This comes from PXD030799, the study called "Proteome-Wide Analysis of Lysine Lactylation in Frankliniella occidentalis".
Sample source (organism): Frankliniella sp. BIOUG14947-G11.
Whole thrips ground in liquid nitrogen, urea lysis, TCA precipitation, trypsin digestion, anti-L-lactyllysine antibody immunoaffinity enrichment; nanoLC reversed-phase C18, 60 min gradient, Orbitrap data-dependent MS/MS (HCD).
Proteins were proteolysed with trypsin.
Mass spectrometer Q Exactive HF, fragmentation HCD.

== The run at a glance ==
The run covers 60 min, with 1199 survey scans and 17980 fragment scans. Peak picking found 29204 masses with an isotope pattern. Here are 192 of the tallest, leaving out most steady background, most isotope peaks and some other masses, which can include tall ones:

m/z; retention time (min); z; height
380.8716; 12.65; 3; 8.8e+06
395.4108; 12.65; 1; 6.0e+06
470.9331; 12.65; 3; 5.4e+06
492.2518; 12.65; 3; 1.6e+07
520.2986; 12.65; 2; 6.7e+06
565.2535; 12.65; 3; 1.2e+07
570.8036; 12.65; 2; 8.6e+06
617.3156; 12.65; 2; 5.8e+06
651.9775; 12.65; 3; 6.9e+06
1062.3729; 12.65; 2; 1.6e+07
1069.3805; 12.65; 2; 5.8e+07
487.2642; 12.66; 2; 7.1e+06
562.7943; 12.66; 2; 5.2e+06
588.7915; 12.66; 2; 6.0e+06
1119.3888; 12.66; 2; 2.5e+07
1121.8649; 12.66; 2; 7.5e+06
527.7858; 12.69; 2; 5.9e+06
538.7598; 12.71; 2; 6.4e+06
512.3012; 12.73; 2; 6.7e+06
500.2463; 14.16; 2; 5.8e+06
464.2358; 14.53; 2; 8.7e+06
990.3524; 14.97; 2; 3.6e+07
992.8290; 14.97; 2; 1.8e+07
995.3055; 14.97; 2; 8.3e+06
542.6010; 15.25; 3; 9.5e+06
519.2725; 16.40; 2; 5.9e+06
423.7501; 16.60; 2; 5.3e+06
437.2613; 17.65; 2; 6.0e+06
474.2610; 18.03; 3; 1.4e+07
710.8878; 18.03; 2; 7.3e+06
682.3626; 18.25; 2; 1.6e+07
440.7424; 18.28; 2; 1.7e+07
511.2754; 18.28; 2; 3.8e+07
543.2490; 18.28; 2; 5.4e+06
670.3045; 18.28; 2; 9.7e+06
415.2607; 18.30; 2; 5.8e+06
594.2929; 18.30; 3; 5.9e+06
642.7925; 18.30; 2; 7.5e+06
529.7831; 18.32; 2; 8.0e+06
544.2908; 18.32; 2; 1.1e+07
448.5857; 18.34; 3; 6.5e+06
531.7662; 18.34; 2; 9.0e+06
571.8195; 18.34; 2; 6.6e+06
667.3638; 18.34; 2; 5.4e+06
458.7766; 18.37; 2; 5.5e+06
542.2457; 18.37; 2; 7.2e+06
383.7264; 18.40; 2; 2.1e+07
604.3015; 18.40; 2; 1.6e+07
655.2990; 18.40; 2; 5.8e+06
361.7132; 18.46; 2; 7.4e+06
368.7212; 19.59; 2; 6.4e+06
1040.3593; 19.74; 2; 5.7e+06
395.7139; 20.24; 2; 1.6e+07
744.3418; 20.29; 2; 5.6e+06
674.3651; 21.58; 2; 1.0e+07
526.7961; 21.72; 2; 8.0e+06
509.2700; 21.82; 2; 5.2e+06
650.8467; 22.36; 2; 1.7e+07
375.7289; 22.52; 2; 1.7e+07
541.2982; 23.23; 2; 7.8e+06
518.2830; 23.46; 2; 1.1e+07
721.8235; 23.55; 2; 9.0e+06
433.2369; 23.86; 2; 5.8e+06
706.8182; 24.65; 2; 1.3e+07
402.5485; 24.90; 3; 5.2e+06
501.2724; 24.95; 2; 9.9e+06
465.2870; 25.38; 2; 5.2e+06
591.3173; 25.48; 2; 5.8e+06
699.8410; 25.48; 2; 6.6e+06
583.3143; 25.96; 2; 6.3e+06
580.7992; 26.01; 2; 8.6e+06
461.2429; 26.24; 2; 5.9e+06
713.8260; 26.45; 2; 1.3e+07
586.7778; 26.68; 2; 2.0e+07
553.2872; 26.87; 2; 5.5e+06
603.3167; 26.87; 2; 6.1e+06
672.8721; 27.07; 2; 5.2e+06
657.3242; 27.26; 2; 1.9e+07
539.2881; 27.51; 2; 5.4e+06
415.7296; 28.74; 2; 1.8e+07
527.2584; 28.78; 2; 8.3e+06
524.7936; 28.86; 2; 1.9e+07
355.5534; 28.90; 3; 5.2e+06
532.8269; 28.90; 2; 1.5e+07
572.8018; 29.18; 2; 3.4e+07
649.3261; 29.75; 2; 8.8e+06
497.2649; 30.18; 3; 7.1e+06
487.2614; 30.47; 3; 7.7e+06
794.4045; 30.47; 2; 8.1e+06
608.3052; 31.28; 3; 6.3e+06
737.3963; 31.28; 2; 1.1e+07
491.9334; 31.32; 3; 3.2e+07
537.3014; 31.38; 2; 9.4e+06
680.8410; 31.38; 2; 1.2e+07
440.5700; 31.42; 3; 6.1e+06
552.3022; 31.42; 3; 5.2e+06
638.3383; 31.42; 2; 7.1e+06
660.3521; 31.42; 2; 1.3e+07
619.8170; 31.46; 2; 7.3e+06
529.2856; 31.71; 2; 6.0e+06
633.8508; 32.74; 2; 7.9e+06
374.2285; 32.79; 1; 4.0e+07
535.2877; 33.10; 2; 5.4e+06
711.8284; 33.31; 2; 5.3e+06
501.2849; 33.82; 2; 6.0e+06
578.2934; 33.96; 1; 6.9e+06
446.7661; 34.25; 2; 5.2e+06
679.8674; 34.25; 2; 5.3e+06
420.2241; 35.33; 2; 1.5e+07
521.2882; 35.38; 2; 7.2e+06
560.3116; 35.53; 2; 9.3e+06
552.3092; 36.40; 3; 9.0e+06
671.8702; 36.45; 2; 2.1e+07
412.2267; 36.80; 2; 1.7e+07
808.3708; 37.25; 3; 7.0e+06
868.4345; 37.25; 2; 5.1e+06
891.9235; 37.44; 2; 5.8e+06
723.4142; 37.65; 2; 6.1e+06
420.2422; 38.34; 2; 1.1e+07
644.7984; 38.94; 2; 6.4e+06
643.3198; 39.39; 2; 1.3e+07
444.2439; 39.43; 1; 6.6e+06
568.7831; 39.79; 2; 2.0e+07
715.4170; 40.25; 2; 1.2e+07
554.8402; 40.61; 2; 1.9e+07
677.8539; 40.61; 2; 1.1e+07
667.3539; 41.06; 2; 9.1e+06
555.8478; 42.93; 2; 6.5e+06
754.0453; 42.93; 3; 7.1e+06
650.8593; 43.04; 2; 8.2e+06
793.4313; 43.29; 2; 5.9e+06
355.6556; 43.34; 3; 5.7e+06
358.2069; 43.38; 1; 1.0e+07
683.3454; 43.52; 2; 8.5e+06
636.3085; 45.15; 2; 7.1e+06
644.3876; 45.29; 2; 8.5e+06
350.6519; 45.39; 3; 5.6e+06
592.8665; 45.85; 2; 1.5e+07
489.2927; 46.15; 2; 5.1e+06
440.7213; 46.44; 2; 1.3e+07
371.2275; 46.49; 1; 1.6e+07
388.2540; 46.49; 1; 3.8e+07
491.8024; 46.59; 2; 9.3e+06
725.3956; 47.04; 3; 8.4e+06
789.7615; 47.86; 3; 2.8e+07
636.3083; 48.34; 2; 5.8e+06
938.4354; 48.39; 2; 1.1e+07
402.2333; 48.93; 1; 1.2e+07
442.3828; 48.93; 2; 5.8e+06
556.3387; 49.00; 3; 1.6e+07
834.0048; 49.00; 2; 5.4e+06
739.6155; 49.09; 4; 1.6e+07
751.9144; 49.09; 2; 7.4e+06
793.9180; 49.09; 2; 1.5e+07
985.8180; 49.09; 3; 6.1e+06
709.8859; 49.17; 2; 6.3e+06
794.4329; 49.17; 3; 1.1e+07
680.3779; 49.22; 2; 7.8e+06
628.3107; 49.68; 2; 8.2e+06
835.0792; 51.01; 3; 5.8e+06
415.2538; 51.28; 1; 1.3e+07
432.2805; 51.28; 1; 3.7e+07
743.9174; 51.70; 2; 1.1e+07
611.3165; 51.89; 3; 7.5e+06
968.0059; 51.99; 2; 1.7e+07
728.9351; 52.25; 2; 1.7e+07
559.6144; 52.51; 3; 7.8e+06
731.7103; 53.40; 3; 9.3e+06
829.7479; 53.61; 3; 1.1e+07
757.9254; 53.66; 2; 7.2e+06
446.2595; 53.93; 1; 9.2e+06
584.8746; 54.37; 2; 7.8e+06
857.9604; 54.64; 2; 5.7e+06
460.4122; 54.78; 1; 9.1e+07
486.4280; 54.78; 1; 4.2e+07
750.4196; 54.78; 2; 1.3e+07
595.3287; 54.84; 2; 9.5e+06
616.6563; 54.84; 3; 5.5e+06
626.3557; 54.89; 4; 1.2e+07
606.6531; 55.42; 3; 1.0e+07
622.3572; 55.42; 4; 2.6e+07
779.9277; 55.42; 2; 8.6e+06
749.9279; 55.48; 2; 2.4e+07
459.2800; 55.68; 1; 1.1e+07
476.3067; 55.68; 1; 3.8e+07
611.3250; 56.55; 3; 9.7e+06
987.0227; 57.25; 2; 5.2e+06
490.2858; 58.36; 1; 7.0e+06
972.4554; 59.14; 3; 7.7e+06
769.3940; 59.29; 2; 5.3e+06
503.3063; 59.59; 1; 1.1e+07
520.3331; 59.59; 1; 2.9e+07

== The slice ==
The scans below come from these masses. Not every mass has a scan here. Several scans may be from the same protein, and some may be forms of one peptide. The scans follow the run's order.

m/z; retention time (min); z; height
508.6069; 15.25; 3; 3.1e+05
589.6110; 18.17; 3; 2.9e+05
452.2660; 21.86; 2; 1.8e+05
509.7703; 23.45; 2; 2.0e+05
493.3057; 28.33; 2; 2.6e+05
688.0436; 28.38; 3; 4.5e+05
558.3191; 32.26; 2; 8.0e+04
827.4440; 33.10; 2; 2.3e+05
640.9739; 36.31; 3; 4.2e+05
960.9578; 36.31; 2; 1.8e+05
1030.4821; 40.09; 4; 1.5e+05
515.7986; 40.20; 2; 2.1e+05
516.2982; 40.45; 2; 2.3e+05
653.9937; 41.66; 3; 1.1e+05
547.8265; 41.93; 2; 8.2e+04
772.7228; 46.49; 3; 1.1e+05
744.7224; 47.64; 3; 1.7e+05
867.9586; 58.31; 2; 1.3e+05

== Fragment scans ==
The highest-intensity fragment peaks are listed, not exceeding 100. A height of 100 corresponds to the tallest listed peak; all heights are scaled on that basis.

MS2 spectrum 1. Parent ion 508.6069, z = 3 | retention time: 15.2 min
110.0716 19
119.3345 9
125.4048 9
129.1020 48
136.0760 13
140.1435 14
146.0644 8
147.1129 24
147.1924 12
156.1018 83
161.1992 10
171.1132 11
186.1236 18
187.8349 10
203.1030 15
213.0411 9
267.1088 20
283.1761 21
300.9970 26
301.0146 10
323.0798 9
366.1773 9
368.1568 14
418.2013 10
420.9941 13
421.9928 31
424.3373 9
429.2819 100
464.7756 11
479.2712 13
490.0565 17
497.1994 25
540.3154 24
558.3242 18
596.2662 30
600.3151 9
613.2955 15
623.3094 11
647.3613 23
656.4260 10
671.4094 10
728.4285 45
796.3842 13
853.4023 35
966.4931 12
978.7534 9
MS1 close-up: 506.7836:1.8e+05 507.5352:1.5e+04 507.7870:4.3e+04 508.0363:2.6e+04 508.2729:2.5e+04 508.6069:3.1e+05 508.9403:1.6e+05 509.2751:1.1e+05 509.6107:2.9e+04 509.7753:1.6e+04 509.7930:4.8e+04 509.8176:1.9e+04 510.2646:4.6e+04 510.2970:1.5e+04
Annotation: 147.11 -> y1 +K, 429.28 -> y4 +PGK, 558.32 -> y5 +E, 671.41 -> y6 +L, 728.43 -> y7 +G, 464.78 -> y8²⁺ +K[Lactyl], 647.36 -> y11²⁺ +HEV, 368.16 -> b3 +TEH, 497.20 -> b4 +E, 596.27 -> b5 +V, 796.38 -> b6 +K[Lactyl], 853.40 -> b7 +G, 966.49 -> b8 +L, 129.10 -> y1-H2O, 540.32 -> y5-H2O, 418.20 -> b7-H2O²⁺, 203.10 -> a2, 171.11 -> int GL, 186.12 -> int GK, 267.11 -> int EH, 283.18 -> int PGK, 366.18 -> int HEV, 110.07 -> imm H
Best hit: TEHEVK[Lactyl]GLEPGKK (prob. 90%)

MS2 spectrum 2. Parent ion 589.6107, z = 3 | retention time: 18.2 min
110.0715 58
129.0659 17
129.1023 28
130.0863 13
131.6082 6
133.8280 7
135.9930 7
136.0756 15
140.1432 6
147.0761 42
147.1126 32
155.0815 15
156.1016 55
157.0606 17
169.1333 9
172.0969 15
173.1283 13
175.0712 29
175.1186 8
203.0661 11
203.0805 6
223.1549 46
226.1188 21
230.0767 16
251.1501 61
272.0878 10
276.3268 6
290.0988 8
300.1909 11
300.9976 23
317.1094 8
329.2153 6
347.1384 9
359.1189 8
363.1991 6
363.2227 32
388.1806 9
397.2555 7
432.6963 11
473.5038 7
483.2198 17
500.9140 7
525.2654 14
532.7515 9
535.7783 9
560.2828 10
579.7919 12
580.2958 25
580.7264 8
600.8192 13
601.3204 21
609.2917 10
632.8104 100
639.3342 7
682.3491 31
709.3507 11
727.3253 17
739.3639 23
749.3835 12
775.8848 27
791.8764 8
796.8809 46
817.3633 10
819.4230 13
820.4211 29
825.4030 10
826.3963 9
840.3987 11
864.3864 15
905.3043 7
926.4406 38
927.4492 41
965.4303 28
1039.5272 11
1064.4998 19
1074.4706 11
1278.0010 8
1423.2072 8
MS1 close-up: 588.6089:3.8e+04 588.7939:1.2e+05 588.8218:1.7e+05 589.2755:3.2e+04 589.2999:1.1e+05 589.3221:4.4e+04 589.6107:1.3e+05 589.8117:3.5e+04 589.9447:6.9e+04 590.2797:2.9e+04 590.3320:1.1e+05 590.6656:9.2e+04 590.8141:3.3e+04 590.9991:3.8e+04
Annotation: 147.11 -> y1 +K, 525.27 -> y4 +YNT, 727.33 -> y6 +SD, 864.39 -> y7 +H, 432.70 -> y7²⁺, 965.43 -> y8 +T, 483.22 -> y8²⁺, 1064.50 -> y9 +V, 532.75 -> y9²⁺, 632.81 -> y10²⁺ +K[Lactyl], 682.35 -> y11²⁺ +V, 739.36 -> y12²⁺ +N, 796.88 -> y13²⁺ +D, 840.40 -> y14²⁺ +S, 175.07 -> b2 +SS, 290.10 -> b3 +D, 129.10 -> y1-H2O, 130.09 -> y1-NH3, 157.06 -> b2-H2O, 272.09 -> b3-H2O, 147.08 -> a2, 317.11 -> int SDN, 110.07 -> imm H, 136.08 -> imm Y
Best hit: SSDNVK[Lactyl]VTHSDYNTK (prob. 90%)

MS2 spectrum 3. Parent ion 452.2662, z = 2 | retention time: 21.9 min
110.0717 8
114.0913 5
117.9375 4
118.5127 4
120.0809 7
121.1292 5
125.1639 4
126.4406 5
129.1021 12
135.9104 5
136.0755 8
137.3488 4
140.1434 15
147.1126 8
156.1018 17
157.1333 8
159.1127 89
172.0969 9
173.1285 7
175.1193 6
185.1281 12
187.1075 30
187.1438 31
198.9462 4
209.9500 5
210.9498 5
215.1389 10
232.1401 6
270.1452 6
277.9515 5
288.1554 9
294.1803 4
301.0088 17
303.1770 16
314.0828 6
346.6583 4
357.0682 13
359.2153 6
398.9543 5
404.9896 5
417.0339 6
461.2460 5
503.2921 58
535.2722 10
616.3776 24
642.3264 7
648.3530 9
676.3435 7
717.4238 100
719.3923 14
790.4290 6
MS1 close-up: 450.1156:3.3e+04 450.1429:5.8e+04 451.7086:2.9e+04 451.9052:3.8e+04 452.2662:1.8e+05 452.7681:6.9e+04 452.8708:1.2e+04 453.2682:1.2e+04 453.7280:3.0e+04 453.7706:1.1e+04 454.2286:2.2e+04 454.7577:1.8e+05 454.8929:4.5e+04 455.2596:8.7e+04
Annotation: 175.12 -> y1 +R, 232.14 -> y2 +G, 303.18 -> y3 +A, 503.29 -> y4 +K[Lactyl], 616.38 -> y5 +I, 717.42 -> y6 +T, 359.22 -> y6²⁺, 187.11 -> b2 +SV, 288.16 -> b3 +T, 270.15 -> b3-H2O, 159.11 -> a2, 187.14 -> int TI-CO, 215.14 -> int TI
Best hit: SVTIK[Lactyl]AGR (prob. 75%)

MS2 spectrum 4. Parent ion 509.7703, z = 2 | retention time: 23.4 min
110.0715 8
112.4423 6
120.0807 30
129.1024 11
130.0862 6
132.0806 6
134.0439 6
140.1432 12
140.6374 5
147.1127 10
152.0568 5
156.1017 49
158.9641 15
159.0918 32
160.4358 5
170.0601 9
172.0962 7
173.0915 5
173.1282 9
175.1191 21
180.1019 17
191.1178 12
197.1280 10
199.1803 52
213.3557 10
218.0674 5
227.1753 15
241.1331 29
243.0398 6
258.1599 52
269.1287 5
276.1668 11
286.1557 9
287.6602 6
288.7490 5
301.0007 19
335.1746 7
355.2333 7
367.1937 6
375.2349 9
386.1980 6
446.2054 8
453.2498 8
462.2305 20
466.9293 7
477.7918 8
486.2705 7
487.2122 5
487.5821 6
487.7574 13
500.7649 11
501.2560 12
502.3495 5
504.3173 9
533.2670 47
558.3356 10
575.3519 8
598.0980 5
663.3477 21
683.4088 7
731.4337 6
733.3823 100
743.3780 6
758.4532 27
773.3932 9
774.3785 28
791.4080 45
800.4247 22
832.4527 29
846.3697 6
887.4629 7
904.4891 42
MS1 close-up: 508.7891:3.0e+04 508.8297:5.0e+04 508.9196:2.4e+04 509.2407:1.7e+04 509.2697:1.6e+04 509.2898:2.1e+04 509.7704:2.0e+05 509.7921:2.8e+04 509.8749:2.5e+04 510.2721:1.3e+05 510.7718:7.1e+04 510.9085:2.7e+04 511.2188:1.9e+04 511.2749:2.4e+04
Annotation: 175.12 -> y1 +R, 276.17 -> y2 +T, 462.23 -> y4 +GE, 533.27 -> y5 +A, 733.38 -> y6 +K[Lactyl], 367.19 -> y6²⁺, 832.45 -> y7 +V, 286.16 -> b2 +WV, 486.27 -> b3 +K[Lactyl], 743.38 -> b6 +AGE, 258.16 -> a2, 500.76 -> precursor-H2O²⁺, 501.26 -> precursor-NH3²⁺, 159.09 -> imm W
Best hit: WVK[Lactyl]AGETR (prob. 75%)

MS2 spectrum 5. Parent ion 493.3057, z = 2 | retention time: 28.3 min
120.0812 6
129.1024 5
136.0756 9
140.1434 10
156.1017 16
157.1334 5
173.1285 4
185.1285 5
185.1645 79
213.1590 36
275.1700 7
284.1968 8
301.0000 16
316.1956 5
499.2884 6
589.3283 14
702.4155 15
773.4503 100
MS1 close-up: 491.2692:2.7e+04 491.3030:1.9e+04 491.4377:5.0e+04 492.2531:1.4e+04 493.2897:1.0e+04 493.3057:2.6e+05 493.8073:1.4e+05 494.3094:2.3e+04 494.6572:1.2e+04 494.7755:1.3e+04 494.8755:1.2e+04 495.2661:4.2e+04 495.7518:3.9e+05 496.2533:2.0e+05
Annotation: 275.17 -> y3 +AGK, 589.33 -> y5 +NK[Lactyl], 702.42 -> y6 +I, 773.45 -> y7 +A, 213.16 -> b2 +VI, 284.20 -> b3 +A, 129.10 -> y1-H2O, 185.16 -> a2, 157.13 -> int IA-CO, 185.13 -> int IA, 499.29 -> int AINK[Lactyl]
Best hit: VIAINK[Lactyl]AGK (prob. 75%)

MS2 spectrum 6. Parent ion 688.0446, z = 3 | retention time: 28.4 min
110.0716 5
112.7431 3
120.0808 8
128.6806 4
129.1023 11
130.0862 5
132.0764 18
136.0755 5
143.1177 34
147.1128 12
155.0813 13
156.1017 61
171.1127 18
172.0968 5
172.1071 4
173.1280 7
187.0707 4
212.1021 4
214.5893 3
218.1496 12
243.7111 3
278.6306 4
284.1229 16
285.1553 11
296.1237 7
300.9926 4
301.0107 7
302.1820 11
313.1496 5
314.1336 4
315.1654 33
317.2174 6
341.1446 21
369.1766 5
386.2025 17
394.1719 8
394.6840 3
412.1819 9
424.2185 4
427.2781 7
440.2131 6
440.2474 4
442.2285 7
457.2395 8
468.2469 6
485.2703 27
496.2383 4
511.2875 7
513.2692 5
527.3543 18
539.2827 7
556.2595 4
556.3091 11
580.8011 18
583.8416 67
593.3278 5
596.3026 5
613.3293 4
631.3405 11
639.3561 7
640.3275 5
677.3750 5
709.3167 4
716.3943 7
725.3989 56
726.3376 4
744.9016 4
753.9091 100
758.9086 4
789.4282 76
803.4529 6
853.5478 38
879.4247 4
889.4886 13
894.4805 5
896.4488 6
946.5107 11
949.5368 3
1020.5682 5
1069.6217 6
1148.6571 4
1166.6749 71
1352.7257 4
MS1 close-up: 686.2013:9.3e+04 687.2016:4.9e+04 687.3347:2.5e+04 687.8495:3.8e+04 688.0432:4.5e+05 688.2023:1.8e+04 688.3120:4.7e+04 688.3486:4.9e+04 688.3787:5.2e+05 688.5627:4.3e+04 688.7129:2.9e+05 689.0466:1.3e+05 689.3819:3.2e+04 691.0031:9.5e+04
Annotation: 147.11 -> y1 +K, 218.15 -> y2 +A, 317.22 -> y3 +V, 527.35 -> y5 +PI, 853.55 -> y8 +PTK, 427.28 -> y8²⁺, 1069.62 -> y10 +SE, 1166.67 -> y11 +P, 583.84 -> y11²⁺, 725.40 -> y14²⁺ +PGE, 753.91 -> y15²⁺ +G, 789.43 -> y16²⁺ +A, 889.49 -> y17²⁺ +K[Lactyl], 593.33 -> y17³⁺, 946.51 -> y18²⁺ +N, 631.34 -> y18³⁺, 171.11 -> b2 +AV, 285.16 -> b3 +N, 485.27 -> b4 +K[Lactyl], 556.31 -> b5 +A, 613.33 -> b6 +G, 896.45 -> b9 +PGE, 129.10 -> y1-H2O, 130.09 -> y1-NH3, 1148.66 -> y11-H2O, 639.36 -> y12-H2O²⁺, 716.39 -> y14-H2O²⁺, 744.90 -> y15-H2O²⁺, 468.25 -> b4-NH3, 539.28 -> b5-NH3, 596.30 -> b6-NH3, 879.42 -> b9-NH3, 440.21 -> b9-NH3²⁺, 143.12 -> a2, 155.08 -> int GP, 187.07 -> int GE, 212.10 -> int GPG, 284.12 -> int PGE, 296.12 -> int EPS-H2O, 314.13 -> int EPS, 315.17 -> int NK[Lactyl], 341.14 -> int GPGE, 386.20 -> int NK[Lactyl]A, 640.33 -> int PSEPTK
Best hit: AVNK[Lactyl]AGPGEPSEPTKPIVAK (prob. 90%)

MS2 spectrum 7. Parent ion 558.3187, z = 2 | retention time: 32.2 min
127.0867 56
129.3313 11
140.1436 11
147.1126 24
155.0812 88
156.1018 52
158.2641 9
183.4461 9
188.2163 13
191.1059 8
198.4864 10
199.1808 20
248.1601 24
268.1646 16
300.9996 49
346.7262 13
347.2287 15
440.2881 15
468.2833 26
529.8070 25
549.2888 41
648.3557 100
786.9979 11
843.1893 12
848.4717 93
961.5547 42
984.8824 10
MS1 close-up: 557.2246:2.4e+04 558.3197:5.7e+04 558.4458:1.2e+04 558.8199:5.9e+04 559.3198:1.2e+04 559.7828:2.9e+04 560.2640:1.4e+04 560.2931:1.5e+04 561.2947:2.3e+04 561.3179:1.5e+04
Annotation: 147.11 -> y1 +K, 248.16 -> y2 +T, 347.23 -> y3 +V, 549.29 -> y5 +SD, 648.36 -> y6 +V, 848.47 -> y7 +K[Lactyl], 961.55 -> y8 +L, 529.81 -> y9²⁺ +P, 155.08 -> b2 +GP, 268.16 -> b3 +L, 468.28 -> b4 +K[Lactyl], 127.09 -> a2, 440.29 -> a4
Best hit: GPLK[Lactyl]VSDVTK (prob. 90%)

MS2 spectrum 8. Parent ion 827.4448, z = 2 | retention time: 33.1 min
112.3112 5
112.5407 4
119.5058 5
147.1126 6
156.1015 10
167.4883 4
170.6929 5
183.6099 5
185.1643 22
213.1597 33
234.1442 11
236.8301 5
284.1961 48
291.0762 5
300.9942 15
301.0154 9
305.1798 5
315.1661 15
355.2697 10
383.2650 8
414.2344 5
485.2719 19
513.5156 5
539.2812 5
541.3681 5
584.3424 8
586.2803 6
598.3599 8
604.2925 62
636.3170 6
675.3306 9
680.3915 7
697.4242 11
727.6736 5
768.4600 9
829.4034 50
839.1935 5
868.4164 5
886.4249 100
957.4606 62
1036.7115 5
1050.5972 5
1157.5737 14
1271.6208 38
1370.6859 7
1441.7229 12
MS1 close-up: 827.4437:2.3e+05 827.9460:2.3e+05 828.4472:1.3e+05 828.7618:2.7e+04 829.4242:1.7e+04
Annotation: 147.11 -> y1 +K, 234.14 -> y2 +S, 305.18 -> y3 +A, 604.29 -> y6 +PSD, 675.33 -> y7 +A, 829.40 -> y9 +PG, 886.42 -> y10 +G, 957.46 -> y11 +A, 1157.57 -> y12 +K[Lactyl], 1271.62 -> y13 +N, 636.32 -> y13²⁺, 1370.69 -> y14 +V, 1441.72 -> y15 +A, 213.16 -> b2 +VI, 284.20 -> b3 +A, 383.27 -> b4 +V, 697.42 -> b6 +NK[Lactyl], 768.46 -> b7 +A, 1050.60 -> b11, 586.28 -> y6-H2O, 868.42 -> y10-H2O, 680.39 -> b6-NH3, 185.16 -> a2, 355.27 -> a4, 315.17 -> int NK[Lactyl], 414.23 -> int VNK[Lactyl], 485.27 -> int AVNK[Lactyl]
Best hit: VIAVNK[Lactyl]AGPGAPSDASK (prob. 90%)

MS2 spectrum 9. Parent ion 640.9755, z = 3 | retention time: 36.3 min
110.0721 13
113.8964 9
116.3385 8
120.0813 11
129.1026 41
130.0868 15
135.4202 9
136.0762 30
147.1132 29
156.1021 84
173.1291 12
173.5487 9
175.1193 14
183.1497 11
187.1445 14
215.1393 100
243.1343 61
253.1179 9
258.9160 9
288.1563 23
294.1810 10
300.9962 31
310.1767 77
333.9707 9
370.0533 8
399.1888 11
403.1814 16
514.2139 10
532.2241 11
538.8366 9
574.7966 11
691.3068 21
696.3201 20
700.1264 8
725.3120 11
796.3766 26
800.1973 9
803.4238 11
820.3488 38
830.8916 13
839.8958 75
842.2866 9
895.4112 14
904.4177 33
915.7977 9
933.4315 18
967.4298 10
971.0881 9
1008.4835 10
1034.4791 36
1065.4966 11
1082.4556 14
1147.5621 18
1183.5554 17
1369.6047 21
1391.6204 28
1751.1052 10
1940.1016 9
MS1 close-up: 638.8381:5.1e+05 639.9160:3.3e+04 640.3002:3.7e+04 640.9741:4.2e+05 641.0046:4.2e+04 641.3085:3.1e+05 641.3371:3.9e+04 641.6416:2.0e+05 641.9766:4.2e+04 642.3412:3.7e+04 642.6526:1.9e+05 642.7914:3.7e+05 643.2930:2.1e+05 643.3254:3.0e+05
Annotation: 147.11 -> y1 +K, 310.18 -> y2 +Y, 691.31 -> y5 +HED, 820.35 -> y6 +E, 933.43 -> y7 +I, 1034.48 -> y8 +T, 1147.56 -> y9 +L, 696.32 -> y11²⁺ +DE, 796.38 -> y12²⁺ +K[Lactyl], 839.90 -> y13²⁺ +S, 904.42 -> y14²⁺ +E, 243.13 -> b2 +IE, 129.10 -> y1-H2O, 130.09 -> y1-NH3, 830.89 -> y13-H2O²⁺, 895.41 -> y14-H2O²⁺, 215.14 -> a2, 288.16 -> int SK[Lactyl], 403.18 -> int SK[Lactyl]D, 532.22 -> int ESK[Lactyl]D, 110.07 -> imm H, 136.08 -> imm Y
Best hit: IESK[Lactyl]DELTIEHEDYK (prob. 90%)

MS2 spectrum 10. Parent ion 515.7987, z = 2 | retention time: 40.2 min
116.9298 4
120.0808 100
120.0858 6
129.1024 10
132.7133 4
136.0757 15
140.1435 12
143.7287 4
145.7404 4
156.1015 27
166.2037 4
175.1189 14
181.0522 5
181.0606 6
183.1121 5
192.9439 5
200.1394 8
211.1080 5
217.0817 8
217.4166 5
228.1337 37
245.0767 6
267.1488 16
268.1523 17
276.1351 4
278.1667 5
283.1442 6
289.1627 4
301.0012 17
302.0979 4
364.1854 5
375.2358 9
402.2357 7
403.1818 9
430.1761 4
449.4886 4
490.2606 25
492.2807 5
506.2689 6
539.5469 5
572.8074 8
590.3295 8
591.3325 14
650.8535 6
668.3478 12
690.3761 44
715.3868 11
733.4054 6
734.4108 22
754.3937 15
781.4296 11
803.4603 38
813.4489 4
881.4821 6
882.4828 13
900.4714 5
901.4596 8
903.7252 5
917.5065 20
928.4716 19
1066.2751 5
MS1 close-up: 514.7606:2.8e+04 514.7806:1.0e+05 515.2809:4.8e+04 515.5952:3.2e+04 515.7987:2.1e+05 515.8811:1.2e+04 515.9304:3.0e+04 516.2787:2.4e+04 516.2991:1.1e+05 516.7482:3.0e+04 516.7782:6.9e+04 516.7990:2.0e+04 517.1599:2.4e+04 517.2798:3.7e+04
Annotation: 175.12 -> y1 +R, 375.24 -> y3 +SI, 490.26 -> y4 +D, 690.38 -> y5 +K[Lactyl], 803.46 -> y6 +I, 402.24 -> y6²⁺, 917.51 -> y7 +N, 228.13 -> b2 +LN, 900.47 -> y7-NH3, 211.11 -> b2-NH3, 200.14 -> a2, 403.18 -> int K[Lactyl]DS
Best hit: LNIK[Lactyl]DSIR (prob. 75%)

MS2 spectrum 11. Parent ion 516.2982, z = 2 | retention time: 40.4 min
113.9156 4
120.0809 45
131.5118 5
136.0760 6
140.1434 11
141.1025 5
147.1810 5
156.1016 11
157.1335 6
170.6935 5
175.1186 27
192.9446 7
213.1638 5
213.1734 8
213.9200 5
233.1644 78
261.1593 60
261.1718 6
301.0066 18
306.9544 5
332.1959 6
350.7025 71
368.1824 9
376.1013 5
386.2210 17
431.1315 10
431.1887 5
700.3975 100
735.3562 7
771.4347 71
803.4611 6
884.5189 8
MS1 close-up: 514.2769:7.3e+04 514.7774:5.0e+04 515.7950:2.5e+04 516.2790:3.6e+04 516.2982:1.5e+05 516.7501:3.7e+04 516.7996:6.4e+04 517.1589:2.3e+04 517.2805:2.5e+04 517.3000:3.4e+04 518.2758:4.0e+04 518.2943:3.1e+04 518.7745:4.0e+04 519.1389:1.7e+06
Annotation: 175.12 -> y1 +R, 700.40 -> y5, 350.70 -> y5²⁺, 771.43 -> y6 +A, 386.22 -> y6²⁺, 884.52 -> y7 +L, 261.16 -> b2 +FL, 332.20 -> b3 +A, 233.16 -> a2, 120.08 -> imm F
Best hit: FLAPK[Lactyl]IDR (prob. 85%)

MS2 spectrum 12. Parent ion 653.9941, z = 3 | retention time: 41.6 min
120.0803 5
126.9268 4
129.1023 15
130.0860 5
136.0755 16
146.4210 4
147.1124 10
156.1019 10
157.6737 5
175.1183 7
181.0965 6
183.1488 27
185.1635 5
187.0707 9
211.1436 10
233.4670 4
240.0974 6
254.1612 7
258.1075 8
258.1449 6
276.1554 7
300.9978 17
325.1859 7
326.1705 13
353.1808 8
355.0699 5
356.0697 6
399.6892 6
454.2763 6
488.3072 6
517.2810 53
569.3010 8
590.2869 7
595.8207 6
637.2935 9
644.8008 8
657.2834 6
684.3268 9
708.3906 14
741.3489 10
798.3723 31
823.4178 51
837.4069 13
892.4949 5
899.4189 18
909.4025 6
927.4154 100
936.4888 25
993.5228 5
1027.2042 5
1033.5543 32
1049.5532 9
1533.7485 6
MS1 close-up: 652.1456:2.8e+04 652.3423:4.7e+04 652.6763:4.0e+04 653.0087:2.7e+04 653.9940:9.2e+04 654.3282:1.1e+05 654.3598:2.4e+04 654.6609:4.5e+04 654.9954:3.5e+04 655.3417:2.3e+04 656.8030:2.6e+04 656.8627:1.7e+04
Annotation: 147.11 -> y1 +K, 276.16 -> y2 +E, 488.31 -> y4 +LV, 708.39 -> y6 +GY, 823.42 -> y7 +D, 1033.55 -> y9 +PL, 517.28 -> y9²⁺, 254.16 -> b2 +RP, 454.28 -> b3 +K[Lactyl], 569.30 -> b4 +D, 684.33 -> b5 +D, 741.35 -> b6 +G, 798.37 -> b7 +G, 399.69 -> b7²⁺, 927.42 -> b8 +E, 129.10 -> y1-H2O, 130.09 -> y1-NH3, 258.14 -> y2-H2O, 909.40 -> b8-H2O, 899.42 -> a8, 183.15 -> int PL-CO, 187.07 -> int GE, 211.14 -> int PL, 326.17 -> int PLD, 136.08 -> imm Y
Best hit: RPK[Lactyl]DDGGEPLDGYLVEK (prob. 90%)

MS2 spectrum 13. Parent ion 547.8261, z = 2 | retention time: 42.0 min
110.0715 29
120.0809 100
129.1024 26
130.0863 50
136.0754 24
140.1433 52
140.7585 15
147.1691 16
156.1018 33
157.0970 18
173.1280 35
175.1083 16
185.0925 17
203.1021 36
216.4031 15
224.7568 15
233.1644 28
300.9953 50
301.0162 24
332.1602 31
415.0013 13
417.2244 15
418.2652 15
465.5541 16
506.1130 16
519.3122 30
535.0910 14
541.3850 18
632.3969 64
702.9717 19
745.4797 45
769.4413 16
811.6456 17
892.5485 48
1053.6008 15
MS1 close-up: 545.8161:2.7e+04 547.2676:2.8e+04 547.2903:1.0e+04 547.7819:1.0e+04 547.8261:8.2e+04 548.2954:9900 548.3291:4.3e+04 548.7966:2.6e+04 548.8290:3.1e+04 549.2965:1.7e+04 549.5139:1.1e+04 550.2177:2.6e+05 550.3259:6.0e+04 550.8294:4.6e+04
Annotation: 418.27 -> y3 +K[Lactyl]AK, 519.31 -> y4 +T, 632.40 -> y5 +L, 745.48 -> y6 +I, 892.55 -> y7 +F, 203.10 -> b2 +TT, 129.10 -> y1-H2O, 130.09 -> y1-NH3, 185.09 -> b2-H2O, 332.16 -> b3-H2O, 175.11 -> a2, 120.08 -> imm F
Best hit: TTFILTK[Lactyl]AK (prob. 85%)

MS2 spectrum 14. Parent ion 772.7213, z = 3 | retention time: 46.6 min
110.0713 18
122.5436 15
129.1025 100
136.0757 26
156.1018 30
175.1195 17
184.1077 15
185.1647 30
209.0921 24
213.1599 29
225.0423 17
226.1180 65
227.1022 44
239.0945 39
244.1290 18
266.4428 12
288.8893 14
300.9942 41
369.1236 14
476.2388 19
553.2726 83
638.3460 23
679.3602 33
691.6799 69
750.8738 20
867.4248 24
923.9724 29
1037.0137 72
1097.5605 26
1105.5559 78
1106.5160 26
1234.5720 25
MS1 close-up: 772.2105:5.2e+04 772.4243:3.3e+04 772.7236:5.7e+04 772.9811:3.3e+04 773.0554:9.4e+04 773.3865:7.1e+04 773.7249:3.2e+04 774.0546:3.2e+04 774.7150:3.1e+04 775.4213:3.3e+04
Annotation: 175.12 -> y1 +R, 476.24 -> y6²⁺, 1105.56 -> y8 +PG, 553.27 -> y8²⁺, 1234.57 -> y9 +E, 867.42 -> y14²⁺, 923.97 -> y15²⁺ +L, 1037.01 -> y17²⁺ +PE, 691.68 -> y17³⁺, 244.13 -> b2 +DK, 226.12 -> b2-H2O, 227.10 -> b2-NH3, 110.07 -> imm H, 136.08 -> imm Y
Best hit: DKPELEVTGLEPGHEYK[Lactyl]FR (prob. 20%) or DKPEIEVTGLEPGHEYK[Lactyl]FR (prob. 20%)

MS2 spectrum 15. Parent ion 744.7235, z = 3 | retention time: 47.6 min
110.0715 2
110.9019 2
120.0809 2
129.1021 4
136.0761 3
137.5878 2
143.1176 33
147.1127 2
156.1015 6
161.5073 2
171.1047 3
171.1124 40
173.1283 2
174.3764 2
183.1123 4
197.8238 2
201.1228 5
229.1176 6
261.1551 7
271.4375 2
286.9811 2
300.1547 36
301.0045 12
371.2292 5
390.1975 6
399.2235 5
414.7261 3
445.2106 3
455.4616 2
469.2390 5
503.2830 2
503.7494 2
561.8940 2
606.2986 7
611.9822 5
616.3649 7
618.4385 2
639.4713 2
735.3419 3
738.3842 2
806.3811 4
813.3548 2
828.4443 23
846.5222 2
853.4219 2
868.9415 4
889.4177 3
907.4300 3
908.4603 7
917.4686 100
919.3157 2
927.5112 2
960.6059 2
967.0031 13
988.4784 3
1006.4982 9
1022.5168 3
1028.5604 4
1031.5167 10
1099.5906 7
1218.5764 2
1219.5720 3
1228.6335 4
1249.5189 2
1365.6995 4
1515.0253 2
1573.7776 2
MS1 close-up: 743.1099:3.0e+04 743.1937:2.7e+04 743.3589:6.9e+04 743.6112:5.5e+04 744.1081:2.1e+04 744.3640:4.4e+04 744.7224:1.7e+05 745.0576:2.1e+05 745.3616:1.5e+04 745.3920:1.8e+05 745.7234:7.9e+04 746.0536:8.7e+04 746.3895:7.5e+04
Annotation: 147.11 -> y1 +K, 261.16 -> y3 +GG, 390.20 -> y4 +E, 503.28 -> y5 +L, 616.36 -> y6 +L, 828.44 -> y8 +PD, 414.73 -> y8²⁺, 927.51 -> y9 +V, 1028.56 -> y10 +T, 1099.59 -> y11 +A, 1228.63 -> y12 +E, 1365.70 -> y13 +H, 868.94 -> y16²⁺ +GNK[Lactyl], 917.47 -> y17²⁺ +P, 967.00 -> y18²⁺ +V, 1031.52 -> y19²⁺ +E, 171.11 -> b2 +AV, 300.15 -> b3 +E, 399.22 -> b4 +V, 129.10 -> y1-H2O, 908.46 -> y17-H2O²⁺, 1022.52 -> y19-H2O²⁺, 1006.50 -> b19-NH3²⁺, 143.12 -> a2, 371.23 -> a4, 173.13 -> int TV-CO, 183.11 -> int TV-H2O, 201.12 -> int TV, 229.12 -> int VE, 469.24 -> int PGNK[Lactyl], 606.30 -> int PGNK[Lactyl]H, 735.34 -> int PGNK[Lactyl]HE, 110.07 -> imm H
Best hit: AVEVPGNK[Lactyl]HEATVPDLLEGGK (prob. 90%)

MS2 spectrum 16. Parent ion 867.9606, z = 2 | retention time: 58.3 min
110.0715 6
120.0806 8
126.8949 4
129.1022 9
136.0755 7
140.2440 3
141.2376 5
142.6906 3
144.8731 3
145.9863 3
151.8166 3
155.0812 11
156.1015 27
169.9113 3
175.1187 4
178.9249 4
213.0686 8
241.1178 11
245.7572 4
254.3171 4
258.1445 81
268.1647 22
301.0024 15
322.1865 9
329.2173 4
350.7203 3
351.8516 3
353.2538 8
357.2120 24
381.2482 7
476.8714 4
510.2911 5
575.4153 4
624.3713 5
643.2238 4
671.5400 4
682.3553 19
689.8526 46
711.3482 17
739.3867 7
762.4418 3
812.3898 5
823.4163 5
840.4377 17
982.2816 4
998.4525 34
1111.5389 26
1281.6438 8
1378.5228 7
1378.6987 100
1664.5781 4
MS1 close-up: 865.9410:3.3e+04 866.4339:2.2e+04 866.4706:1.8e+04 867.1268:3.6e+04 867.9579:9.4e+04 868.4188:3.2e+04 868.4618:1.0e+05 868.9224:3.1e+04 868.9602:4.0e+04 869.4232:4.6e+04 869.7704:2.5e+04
Annotation: 175.12 -> y1 +R, 322.19 -> y2 +F, 711.35 -> y5 +PYE, 812.39 -> y6 +T, 998.45 -> y8 +EG, 1111.54 -> y9 +I, 1281.64 -> y11 +GL, 1378.70 -> y12 +P, 689.85 -> y12²⁺, 739.39 -> y13²⁺ +V, 258.14 -> b2 +GK[Lactyl], 357.21 -> b3 +V, 624.37 -> b6 +PGL, 241.12 -> b2-NH3, 329.22 -> a3, 155.08 -> int PG, 268.16 -> int PGL, 381.25 -> int PGLI, 510.29 -> int PGLIE, 120.08 -> imm F, 136.08 -> imm Y
Best hit: GK[Lactyl]VPGLIEGTPYEFR (prob. 90%)

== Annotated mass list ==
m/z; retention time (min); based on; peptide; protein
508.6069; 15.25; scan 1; TEHEVK[Lactyl]GLEPGKK; Twitchin isoform X2 (A0A9C6X3R7)
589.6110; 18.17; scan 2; SSDNVK[Lactyl]VTHSDYNTK; Twitchin isoform X2 (A0A9C6X3R7)
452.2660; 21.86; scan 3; SVTIK[Lactyl]AGR (uncertain); Twitchin isoform X2 (A0A9C6X3R7), if the peptide is right
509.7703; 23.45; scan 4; WVK[Lactyl]AGETR (uncertain); Twitchin isoform X2 (A0A9C6X3R7), if the peptide is right
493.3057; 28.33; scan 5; VIAINK[Lactyl]AGK (uncertain); Twitchin isoform X2 (A0A9C6X3R7), if the peptide is right
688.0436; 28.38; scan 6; AVNK[Lactyl]AGPGEPSEPTKPIVAK; Twitchin isoform X2 (A0A9C6X3R7)
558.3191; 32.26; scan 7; GPLK[Lactyl]VSDVTK; Twitchin isoform X2 (A0A9C6X3R7)
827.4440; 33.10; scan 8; VIAVNK[Lactyl]AGPGAPSDASK; Twitchin isoform X2 (A0A9C6X3R7)
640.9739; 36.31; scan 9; IESK[Lactyl]DELTIEHEDYK; Twitchin isoform X2 (A0A9C6X3R7)
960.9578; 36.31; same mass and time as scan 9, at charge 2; IESK[Lactyl]DELTIEHEDYK; Twitchin isoform X2 (A0A9C6X3R7)
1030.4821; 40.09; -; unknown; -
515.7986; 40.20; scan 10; LNIK[Lactyl]DSIR (uncertain); Twitchin isoform X2 (A0A9C6X3R7), if the peptide is right
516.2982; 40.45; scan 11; FLAPK[Lactyl]IDR; Twitchin isoform X2 (A0A9C6X3R7)
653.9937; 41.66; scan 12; RPK[Lactyl]DDGGEPLDGYLVEK; Twitchin isoform X2 (A0A9C6X3R7)
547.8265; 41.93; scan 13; TTFILTK[Lactyl]AK; Twitchin isoform X2 (A0A9C6X3R7)
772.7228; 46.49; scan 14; DKPELEVTGLEPGHEYK[Lactyl]FR (only a guess); Twitchin isoform X2 (A0A9C6X3R7), if the peptide is right
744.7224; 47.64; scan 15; AVEVPGNK[Lactyl]HEATVPDLLEGGK; Twitchin isoform X2 (A0A9C6X3R7)
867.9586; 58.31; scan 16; GK[Lactyl]VPGLIEGTPYEFR; Twitchin isoform X2 (A0A9C6X3R7)

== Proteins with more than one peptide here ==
- Scans 1, 2, 6, 7, 8, 9, 11, 12, 13, 15 and 16: 11 peptides of Twitchin isoform X2 (LOC113201767, A0A9C6X3R7, Frankliniella occidentalis). These scans cover residues 3087-3096, 3258-3277, 3434-3446, 3932-3940, 4119-4139, 4212-4226, 4583-4599, 4734-4750, 4758-4765, 5098-5112 and 5310-5324 of its 6065 residues. Scans 3, 4, 5, 10 and 14 may belong here too.